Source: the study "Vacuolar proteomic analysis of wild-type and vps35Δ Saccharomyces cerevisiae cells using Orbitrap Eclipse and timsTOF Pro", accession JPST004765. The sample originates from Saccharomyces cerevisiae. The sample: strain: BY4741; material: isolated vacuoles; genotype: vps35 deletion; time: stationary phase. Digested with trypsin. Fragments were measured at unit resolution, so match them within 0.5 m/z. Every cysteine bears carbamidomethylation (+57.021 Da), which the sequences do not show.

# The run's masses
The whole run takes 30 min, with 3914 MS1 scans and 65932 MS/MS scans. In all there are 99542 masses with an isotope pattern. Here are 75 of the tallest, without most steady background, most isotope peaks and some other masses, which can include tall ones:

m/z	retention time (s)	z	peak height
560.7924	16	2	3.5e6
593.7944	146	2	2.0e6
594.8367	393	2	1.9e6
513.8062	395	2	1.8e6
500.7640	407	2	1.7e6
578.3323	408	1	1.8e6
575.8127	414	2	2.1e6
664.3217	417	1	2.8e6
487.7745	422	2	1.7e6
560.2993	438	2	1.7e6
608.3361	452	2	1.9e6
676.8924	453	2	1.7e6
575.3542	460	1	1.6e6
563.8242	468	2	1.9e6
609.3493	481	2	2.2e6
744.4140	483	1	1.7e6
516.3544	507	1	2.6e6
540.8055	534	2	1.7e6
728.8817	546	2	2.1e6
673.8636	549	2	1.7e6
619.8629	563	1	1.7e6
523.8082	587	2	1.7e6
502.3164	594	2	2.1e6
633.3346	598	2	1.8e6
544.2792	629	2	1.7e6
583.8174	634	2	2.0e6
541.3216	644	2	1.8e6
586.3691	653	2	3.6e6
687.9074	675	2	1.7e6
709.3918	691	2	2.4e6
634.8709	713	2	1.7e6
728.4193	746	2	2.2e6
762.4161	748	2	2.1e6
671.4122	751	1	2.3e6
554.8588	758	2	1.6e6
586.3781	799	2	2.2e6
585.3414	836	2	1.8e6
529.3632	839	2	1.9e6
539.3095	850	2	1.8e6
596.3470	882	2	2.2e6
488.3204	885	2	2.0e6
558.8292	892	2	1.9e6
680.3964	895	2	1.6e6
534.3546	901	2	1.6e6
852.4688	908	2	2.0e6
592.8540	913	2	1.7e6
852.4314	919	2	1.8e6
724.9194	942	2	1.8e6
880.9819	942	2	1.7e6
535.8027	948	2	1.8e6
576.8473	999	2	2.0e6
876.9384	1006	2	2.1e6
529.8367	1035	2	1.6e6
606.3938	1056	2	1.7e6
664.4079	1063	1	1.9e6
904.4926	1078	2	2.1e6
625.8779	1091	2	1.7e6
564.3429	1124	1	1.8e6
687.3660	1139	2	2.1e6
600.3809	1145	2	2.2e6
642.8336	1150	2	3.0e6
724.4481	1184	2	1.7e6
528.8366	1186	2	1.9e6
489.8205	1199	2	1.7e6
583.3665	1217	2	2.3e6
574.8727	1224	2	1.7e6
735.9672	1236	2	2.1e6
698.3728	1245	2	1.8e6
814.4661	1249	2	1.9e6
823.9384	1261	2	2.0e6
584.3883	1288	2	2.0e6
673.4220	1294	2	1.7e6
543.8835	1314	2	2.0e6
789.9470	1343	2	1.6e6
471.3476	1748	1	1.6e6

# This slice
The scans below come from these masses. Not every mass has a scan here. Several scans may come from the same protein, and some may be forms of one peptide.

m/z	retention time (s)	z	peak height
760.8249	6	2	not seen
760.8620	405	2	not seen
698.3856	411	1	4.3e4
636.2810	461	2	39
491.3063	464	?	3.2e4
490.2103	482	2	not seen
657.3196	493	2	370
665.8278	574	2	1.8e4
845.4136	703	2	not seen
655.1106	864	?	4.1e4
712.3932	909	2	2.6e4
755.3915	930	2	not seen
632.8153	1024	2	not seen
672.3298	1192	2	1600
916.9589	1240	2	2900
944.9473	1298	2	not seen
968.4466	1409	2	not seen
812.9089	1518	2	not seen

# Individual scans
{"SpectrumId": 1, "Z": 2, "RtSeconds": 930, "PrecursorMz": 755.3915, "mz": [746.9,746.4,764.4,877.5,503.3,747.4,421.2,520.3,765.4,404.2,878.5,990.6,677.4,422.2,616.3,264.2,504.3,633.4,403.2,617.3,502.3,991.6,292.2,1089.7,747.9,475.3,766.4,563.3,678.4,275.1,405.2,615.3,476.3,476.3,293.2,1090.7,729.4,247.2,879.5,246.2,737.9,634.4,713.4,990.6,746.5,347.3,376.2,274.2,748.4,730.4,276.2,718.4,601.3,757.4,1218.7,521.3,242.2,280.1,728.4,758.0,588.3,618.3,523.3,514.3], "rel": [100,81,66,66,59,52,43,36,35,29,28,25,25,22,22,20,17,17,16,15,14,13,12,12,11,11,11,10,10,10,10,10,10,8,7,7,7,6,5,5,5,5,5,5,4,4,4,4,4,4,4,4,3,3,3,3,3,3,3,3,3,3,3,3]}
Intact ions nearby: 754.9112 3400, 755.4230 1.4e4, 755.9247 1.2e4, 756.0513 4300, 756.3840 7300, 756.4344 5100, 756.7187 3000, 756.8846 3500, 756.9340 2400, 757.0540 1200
Assigned peaks: y2-H2O 242.2; a2 264.2; b2-H2O 274.2; b2-NH3 275.1; b2 292.2; y3 347.3; b3-H2O 403.2; b3-NH3 404.2; b3-NH3 iso1 405.2; b3 421.2; y4 476.3; b4-H2O 502.3; b4-NH3 503.3; b4-NH3 iso1 504.3; b4 520.3; b4 iso1 521.3; y5 563.3; b5-H2O 615.3; b5-NH3 616.3; b5 633.4; b5 iso1 634.4; y6 677.4; y6 iso1 678.4; a6 718.4; b6-H2O 728.4; b6-NH3 729.4; b6-NH3 iso1 730.4; y7 764.4; y7 iso1 765.4; y8 877.5; y8 iso1 878.5; y9 990.6; y9 iso1 991.6; y10 1089.7; y10 iso1 1090.7; y11 1218.7
What it could be:
* QYEVLISNSESIK | very strong

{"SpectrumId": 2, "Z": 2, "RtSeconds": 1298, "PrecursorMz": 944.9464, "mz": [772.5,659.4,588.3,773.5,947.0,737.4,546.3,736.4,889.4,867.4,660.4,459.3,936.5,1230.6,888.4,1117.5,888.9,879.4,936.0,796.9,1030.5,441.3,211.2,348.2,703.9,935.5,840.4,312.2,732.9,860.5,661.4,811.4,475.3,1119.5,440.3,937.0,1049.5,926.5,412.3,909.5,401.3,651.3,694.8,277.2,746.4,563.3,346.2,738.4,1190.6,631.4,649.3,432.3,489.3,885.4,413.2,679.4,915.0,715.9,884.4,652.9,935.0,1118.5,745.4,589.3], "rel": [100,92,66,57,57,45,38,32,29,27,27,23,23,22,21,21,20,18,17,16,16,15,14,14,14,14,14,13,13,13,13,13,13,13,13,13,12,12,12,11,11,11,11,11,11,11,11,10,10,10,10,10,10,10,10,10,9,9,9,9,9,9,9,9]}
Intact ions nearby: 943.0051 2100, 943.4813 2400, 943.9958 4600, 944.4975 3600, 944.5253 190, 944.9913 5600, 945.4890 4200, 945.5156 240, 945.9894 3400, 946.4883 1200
Assigned peaks: b2 211.2; b3 312.2; b4-H2O 441.3; b4 459.3; y4 489.3; b5 588.3; b5 iso1 589.3; a6 631.4; y5 649.3; y11 2+ 651.3; b6 659.4; b6 iso1 660.4; y12 2+ 715.9; y6 736.4; b7 772.5; b7 iso1 773.5; y7 867.4; y15 2+ 888.4; precursor-H2O 2+ 936.0; y8 1030.5; y9 1117.5; y9 iso1 1118.5; y10 1230.6
What it could be:
* LPTFEAISYMSCSNLR | very strong

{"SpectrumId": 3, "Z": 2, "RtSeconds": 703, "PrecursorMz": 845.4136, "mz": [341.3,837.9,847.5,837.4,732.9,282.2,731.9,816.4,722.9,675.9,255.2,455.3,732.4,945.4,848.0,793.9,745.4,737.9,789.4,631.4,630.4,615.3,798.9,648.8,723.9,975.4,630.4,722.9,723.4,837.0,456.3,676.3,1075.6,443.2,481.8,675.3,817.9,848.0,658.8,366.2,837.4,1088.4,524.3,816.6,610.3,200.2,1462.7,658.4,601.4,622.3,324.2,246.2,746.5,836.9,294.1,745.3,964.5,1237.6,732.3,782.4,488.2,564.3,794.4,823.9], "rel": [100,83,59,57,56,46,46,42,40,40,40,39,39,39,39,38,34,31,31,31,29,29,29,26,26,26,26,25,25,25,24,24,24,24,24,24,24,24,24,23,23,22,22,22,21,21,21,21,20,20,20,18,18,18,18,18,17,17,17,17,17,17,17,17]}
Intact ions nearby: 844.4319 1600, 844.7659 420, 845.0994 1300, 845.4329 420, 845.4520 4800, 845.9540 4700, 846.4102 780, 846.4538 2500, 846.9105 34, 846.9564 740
Assigned peaks: a2 200.2; y2 246.2; b3-NH3 324.2; b3 341.3; b4 455.3; b5 615.3; y5 630.4; b11 2+ 658.4; y11 2+ 675.3; b12 2+ or y12-H2O 2+ 722.9; y12 2+ 731.9; y6 745.4; y6 iso1 746.5; b8 945.4; y9 1075.6; y12 1462.7
What it could be:
* NLINCTNDDRVEVK | very strong

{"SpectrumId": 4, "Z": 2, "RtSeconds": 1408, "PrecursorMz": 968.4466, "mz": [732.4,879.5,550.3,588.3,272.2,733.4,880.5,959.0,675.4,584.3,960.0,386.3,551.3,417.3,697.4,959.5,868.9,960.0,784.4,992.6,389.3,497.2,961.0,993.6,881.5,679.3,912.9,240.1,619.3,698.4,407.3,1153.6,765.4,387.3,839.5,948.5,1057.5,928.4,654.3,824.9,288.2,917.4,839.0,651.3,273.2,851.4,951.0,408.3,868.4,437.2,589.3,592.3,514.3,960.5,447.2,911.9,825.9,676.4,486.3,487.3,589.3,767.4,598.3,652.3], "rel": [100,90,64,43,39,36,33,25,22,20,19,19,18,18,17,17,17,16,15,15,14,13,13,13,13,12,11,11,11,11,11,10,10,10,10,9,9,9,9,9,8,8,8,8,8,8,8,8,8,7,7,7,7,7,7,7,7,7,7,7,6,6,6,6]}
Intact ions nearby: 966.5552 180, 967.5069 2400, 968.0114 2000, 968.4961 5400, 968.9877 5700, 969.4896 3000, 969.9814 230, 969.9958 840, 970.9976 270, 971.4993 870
Assigned peaks: y2 272.2; b3 288.2; y3 386.3; a4 407.3; b4-H2O 417.3; y4 487.3; b5 550.3; b5 iso1 551.3; y5 588.3; y5 iso1 589.3; y6 675.4; y6 iso1 676.4; b6-H2O 679.3; b6 697.4; y7 732.4; y7 iso1 733.4; b7-NH3 767.4; b7 784.4; y14 2+ 824.9; y15 2+ 868.4; y8 879.5; y8 iso1 880.5; y16 2+ 911.9; precursor-H2O 2+ 959.5; y9 992.6; b9 1057.5
What it could be:
* LSSFDFSCIFGSTTNPR | very strong

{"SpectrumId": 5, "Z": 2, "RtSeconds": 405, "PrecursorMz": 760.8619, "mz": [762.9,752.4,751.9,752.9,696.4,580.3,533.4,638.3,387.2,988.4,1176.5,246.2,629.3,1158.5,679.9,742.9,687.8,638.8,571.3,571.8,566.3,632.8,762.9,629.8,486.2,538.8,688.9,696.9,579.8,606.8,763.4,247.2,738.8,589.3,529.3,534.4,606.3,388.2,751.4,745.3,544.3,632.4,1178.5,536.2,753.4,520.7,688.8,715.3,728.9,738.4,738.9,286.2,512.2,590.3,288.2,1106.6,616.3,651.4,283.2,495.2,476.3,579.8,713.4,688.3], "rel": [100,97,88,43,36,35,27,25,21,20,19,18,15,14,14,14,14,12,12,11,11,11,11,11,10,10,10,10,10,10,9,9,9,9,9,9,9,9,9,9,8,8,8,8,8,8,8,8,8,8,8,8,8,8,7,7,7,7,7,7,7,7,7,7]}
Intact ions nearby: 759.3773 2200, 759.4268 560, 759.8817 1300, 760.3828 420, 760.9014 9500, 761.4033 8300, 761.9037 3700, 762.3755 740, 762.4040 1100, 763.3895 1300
Assigned peaks: y2 246.2; b2 286.2; a3 387.2; y5 533.4; y5 iso1 534.4; b4 544.3; b12 2+ 638.3; y13 2+ 696.4; precursor-H2O 2+ 751.9; b9 988.4; y11 1106.6; b11-H2O 1158.5; b11 1176.5
What it could be:
* EREEGTGNDSTVVK | very strong

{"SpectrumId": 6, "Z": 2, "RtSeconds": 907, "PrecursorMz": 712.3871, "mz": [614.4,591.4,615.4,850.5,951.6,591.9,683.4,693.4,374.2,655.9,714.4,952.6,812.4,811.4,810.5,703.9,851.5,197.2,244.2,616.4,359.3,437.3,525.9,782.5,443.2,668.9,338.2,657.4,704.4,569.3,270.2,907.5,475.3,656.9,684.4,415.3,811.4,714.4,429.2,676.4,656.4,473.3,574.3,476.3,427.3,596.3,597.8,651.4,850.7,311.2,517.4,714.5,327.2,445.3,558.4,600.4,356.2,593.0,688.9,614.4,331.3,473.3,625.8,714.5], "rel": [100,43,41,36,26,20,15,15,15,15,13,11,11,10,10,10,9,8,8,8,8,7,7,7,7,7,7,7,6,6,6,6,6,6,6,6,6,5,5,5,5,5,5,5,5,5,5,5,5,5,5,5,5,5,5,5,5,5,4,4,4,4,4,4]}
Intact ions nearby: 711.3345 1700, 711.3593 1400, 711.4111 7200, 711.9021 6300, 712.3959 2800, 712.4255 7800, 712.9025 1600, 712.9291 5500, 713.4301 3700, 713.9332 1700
Assigned peaks: b3-H2O 356.2; y3 359.3; b3 374.2; a4 445.3; b4 473.3; y5 517.4; y10 2+ 525.9; b5 574.3; y11 2+ 591.4; y6-H2O 596.3; y6 614.4; y6 iso1 615.4; y12 2+ 655.9; a6 683.4; b6-H2O 693.4; a7 782.5; b7 810.5; y8 850.5; b8 907.5; y9 951.6; y9 iso1 952.6
What it could be:
* IEMVTHVPSALAR | very strong

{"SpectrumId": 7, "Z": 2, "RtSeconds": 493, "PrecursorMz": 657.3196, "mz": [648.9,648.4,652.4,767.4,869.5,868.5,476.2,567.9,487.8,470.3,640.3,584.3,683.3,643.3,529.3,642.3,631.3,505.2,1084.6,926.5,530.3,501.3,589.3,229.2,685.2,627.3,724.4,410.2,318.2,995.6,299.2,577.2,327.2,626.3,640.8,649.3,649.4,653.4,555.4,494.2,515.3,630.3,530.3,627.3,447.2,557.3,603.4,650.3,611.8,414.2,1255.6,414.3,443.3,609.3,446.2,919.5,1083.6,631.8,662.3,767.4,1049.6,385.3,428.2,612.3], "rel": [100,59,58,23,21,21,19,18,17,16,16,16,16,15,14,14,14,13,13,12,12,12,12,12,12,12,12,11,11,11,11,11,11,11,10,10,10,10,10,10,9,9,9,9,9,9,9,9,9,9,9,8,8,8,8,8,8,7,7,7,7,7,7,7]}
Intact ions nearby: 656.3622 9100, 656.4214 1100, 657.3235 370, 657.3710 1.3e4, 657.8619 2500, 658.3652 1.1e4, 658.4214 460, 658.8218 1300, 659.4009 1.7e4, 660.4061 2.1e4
Assigned peaks: b3-H2O 327.2; y3 385.3; b4-H2O 428.2; b4 446.2; b5-H2O 529.3; y5 555.4; precursor-H2O 2+ 648.4; y6 652.4; y6 iso1 653.4; b6 662.3; y7 767.4; y8 868.5; b10-NH3 1049.6; y10 1083.6
What it could be:
* ETNTTDPLGHTK | very strong

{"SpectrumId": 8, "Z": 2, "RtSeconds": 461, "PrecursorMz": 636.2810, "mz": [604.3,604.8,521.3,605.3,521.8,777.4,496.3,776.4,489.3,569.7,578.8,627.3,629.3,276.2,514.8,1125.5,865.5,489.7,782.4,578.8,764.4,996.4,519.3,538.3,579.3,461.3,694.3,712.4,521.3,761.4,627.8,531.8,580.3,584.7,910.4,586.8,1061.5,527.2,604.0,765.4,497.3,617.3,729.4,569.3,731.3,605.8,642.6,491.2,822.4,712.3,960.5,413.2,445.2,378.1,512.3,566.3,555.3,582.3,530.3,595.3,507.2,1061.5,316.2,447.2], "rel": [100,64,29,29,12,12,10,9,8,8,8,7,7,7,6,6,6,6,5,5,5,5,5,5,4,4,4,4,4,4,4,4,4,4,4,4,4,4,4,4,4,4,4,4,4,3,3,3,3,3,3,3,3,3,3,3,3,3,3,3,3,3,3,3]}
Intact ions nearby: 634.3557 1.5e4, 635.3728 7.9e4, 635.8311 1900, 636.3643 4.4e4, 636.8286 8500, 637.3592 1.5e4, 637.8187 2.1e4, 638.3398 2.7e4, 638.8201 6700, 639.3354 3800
Assigned peaks: y2 276.2; b4 491.2; y4 496.3; y4 iso1 497.3; y8 2+ 521.3; y9 2+ 578.8; b5-H2O 629.3; y6-NH3 764.4; b6 776.4; y7-H2O 910.4; b8 996.4; b9 1125.5
What it could be:
* DDIM[Oxidation]REYGEK | strong

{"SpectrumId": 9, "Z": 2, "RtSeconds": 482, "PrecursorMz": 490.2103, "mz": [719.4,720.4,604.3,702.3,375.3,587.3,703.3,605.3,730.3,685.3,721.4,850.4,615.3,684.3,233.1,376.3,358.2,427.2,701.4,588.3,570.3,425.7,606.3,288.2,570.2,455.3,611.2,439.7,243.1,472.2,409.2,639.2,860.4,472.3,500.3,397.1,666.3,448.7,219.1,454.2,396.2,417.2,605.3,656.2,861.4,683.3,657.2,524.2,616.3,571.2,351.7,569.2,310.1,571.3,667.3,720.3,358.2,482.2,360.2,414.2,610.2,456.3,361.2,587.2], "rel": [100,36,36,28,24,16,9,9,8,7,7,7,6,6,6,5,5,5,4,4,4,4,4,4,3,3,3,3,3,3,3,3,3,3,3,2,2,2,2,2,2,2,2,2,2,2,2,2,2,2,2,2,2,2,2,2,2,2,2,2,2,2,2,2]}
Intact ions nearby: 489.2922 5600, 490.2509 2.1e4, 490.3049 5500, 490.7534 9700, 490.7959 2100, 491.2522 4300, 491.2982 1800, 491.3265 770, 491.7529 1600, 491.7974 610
Assigned peaks: a2 233.1; b2-H2O 243.1; y2 288.2; y3 375.3; y7 2+ 425.7; y5-NH3 587.3; y5 604.3; y6-H2O 701.4; y6-NH3 702.3; y6-NH3 iso1 703.3; y6 719.4; y6 iso1 720.3; y7 850.4
What it could be:
* EMDNDSLR | very strong

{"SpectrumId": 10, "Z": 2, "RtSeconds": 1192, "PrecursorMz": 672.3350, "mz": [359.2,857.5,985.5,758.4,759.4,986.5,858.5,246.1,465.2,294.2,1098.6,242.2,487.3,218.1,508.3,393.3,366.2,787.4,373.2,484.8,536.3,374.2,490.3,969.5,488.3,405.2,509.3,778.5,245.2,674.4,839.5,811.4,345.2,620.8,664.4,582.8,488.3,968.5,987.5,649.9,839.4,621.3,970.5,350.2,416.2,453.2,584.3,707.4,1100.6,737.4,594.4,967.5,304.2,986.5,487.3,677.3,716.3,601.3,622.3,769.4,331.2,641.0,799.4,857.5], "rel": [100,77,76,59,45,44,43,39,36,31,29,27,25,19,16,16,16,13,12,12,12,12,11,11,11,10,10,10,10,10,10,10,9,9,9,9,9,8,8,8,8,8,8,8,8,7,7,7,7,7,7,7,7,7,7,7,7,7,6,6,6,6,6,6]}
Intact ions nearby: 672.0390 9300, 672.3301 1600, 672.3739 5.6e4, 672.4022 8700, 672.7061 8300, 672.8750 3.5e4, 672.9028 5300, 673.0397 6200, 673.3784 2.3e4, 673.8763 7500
Assigned peaks: a2 218.1; b2 246.1; y2 294.2; a3 331.2; b3 359.2; y3 393.3; b4 487.3; b4 iso1 488.3; y4-H2O 490.3; y4 508.3; y6 758.4; y7-H2O 839.5; y7 857.5; y8-H2O 967.5; y8-NH3 968.5; y8 985.5; y8 iso1 986.5; y9 1098.6
What it could be:
* NMIQVSYDVFK | very strong

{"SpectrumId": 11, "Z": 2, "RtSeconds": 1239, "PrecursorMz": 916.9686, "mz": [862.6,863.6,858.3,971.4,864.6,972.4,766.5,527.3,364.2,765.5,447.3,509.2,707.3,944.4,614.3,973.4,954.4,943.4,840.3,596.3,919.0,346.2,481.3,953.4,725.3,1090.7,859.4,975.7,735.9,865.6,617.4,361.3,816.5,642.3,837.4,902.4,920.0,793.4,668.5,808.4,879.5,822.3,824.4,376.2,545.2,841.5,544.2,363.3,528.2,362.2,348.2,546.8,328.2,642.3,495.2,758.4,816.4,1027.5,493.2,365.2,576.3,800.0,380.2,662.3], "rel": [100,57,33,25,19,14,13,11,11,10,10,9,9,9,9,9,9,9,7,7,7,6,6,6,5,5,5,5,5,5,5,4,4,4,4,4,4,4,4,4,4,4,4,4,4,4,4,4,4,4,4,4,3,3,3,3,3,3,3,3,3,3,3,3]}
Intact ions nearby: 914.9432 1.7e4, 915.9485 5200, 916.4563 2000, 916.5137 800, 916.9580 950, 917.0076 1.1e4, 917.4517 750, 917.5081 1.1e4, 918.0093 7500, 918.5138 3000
Assigned peaks: b3-H2O 346.2; y3 361.3; b3 364.2; b3 iso1 365.2; b4-H2O 509.2; b4 527.3; b4 iso1 528.2; b5-H2O 596.3; b5 614.3; y6 668.5; b6-H2O 725.3; y7 765.5; b7-H2O 840.3; b7-H2O iso1 841.5; b7 858.3; b7 iso1 859.4; y8 862.6; y8 iso1 863.6; a8 943.4; b8-H2O 953.4; b8-NH3 954.4; b8 971.4; b8 iso1 972.4; y9 975.7; y10 1090.7
What it could be:
* ESFYSEDIPPPPILTK | very strong

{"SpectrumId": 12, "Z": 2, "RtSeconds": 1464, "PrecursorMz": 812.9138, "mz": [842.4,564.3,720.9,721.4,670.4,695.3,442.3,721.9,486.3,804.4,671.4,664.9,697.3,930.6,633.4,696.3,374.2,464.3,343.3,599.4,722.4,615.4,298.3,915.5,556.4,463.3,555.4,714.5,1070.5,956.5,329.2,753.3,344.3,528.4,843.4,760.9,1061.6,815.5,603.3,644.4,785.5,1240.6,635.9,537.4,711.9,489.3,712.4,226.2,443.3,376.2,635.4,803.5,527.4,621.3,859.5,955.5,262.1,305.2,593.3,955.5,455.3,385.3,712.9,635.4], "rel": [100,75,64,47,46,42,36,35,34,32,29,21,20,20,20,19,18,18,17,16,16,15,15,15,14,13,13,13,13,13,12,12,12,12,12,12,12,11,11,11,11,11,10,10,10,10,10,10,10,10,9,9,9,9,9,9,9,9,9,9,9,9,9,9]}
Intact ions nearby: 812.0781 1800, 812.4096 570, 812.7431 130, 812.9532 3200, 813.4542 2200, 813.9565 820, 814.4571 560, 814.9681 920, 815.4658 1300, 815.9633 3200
Assigned peaks: b3 298.3; b4 385.3; b5 442.3; b5 iso1 443.3; y4 463.3; a6 527.4; b6-H2O 537.4; b6 555.4; y5 564.3; b7 670.4; y6 695.3; y6 iso1 696.3; y13 2+ 720.9; y7 842.4; y7 iso1 843.4; b9 930.6; y8 955.5; b10 1061.6; y9 1070.5; y11 1240.6
What it could be:
* AILSGLDIFMTNDSK | very strong

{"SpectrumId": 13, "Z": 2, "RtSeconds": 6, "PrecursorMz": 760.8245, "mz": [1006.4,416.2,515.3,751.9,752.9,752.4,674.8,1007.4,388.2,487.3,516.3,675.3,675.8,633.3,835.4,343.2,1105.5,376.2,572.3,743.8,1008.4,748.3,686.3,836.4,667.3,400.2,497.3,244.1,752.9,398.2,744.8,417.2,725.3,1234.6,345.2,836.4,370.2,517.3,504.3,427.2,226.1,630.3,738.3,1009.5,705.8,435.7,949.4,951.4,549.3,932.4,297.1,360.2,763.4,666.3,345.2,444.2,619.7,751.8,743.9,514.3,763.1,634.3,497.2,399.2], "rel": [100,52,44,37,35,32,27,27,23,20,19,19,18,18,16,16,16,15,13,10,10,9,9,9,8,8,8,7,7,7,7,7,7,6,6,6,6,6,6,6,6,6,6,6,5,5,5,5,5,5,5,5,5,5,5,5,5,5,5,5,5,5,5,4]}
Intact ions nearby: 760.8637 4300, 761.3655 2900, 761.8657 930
Assigned peaks: y2-NH3 244.1; y3 376.2; a4 388.2; b4-H2O 398.2; b4 416.2; b4 iso1 417.2; a5 or y4-NH3 487.3; b5-H2O 497.3; y4 504.3; b5 515.3; b5 iso1 516.3; b6 572.3; y5 633.3; y5 iso1 634.3; y12 2+ 674.8; b7 686.3; y13 2+ 725.3; y6 748.3; precursor-H2O 2+ 751.9; y7 835.4; y7 iso1 836.4; y8-NH3 932.4; y8 949.4; y9 1006.4; y9 iso1 1007.4; y10 1105.5; y11 1234.6
What it could be:
* ATNEVGNSDEQDNK | very strong

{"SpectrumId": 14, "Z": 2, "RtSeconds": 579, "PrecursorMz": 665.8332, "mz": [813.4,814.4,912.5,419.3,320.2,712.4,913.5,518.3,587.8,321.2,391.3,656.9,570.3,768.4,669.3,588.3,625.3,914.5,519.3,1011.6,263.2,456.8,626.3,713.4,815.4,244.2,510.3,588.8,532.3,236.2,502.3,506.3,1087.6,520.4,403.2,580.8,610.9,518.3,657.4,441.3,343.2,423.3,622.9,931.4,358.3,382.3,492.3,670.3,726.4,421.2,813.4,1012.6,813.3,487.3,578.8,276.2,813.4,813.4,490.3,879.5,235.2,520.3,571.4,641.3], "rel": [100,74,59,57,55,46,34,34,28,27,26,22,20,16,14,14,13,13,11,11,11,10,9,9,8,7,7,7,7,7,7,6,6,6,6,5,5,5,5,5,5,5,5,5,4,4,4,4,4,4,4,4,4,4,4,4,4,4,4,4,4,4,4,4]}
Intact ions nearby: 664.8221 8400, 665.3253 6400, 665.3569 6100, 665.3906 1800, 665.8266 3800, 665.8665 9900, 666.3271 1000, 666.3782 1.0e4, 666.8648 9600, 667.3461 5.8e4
Assigned peaks: y2 244.2; b3 320.2; a4 391.3; b4 419.3; y8 2+ 456.8; a5 490.3; y4-H2O 492.3; y9 2+ 506.3; y4 510.3; b5 518.3; b5 iso1 519.3; y10 2+ 587.8; y5 625.3; precursor-H2O 2+ 656.9; y6 712.4; y6 iso1 713.4; y7 813.4; y8 912.5; y8 iso1 913.5; y9 1011.6; y9 iso1 1012.6; b10 1087.6
What it could be:
* GVYVVTSDEHPK | very strong

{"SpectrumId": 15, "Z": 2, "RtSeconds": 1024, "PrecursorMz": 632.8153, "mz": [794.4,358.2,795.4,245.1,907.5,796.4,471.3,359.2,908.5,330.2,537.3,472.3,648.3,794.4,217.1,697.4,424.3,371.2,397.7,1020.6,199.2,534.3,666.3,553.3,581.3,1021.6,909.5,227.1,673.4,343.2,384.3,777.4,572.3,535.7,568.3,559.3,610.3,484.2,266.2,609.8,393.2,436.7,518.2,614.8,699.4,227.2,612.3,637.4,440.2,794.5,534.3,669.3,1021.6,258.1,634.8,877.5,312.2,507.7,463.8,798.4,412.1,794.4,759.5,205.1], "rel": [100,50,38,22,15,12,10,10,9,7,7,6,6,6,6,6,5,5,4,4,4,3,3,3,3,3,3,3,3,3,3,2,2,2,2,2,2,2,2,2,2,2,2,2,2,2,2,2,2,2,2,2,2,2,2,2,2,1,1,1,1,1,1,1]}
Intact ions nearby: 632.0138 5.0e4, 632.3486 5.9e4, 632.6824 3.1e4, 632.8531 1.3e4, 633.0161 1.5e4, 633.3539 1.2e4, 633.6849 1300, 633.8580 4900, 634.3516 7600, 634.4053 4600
Assigned peaks: a2 217.1; b2-H2O 227.1; b2 245.1; a3 330.2; b3 358.2; b3 iso1 359.2; y6 2+ 397.7; y3 424.3; b4 471.3; y4 537.3; b5 568.3; y5 697.4; y6-NH3 777.4; y6 794.4; y7 907.5; y7 iso1 908.5; y8 1020.6; y8 iso1 1021.6
What it could be:
* DEIIPCIYNK | very strong

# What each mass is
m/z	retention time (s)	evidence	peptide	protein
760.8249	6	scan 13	ATNEVGNSDEQDNK	MON2
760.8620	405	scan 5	EREEGTGNDSTVVK	MON2
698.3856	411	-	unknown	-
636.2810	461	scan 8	DDIM[Oxidation]REYGEK	VMA4
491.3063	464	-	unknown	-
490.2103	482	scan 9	EMDNDSLR	MON2
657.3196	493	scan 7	ETNTTDPLGHTK	SIR2
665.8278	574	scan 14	GVYVVTSDEHPK	SIR2
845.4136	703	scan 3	NLINCTNDDRVEVK	MON2
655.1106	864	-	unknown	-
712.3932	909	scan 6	IEMVTHVPSALAR	GPI16
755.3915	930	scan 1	QYEVLISNSESIK	MON2
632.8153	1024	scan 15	DEIIPCIYNK	MON2
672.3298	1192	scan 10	NMIQVSYDVFK	MON2
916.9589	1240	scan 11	ESFYSEDIPPPPILTK	MON2
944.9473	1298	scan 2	LPTFEAISYMSCSNLR	MON2
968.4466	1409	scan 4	LSSFDFSCIFGSTTNPR	MON2
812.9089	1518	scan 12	AILSGLDIFMTNDSK	MON2

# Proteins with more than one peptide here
- Scans 1, 2, 3, 4, 5, 9, 10, 11, 12, 13 and 15: 11 peptides of Protein MON2 (MON2, P48563). These scans cover residues 186-198, 462-475, 651-666, 728-737, 780-787, 801-814, 921-931, 1033-1046, 1254-1268, 1308-1323 and 1489-1505 of its 1636 residues.
- Scans 7 and 14: 2 peptides of NAD-dependent histone deacetylase SIR2 (SIR2, P06700). These scans cover residues 59-70 and 549-560 of its 562 residues.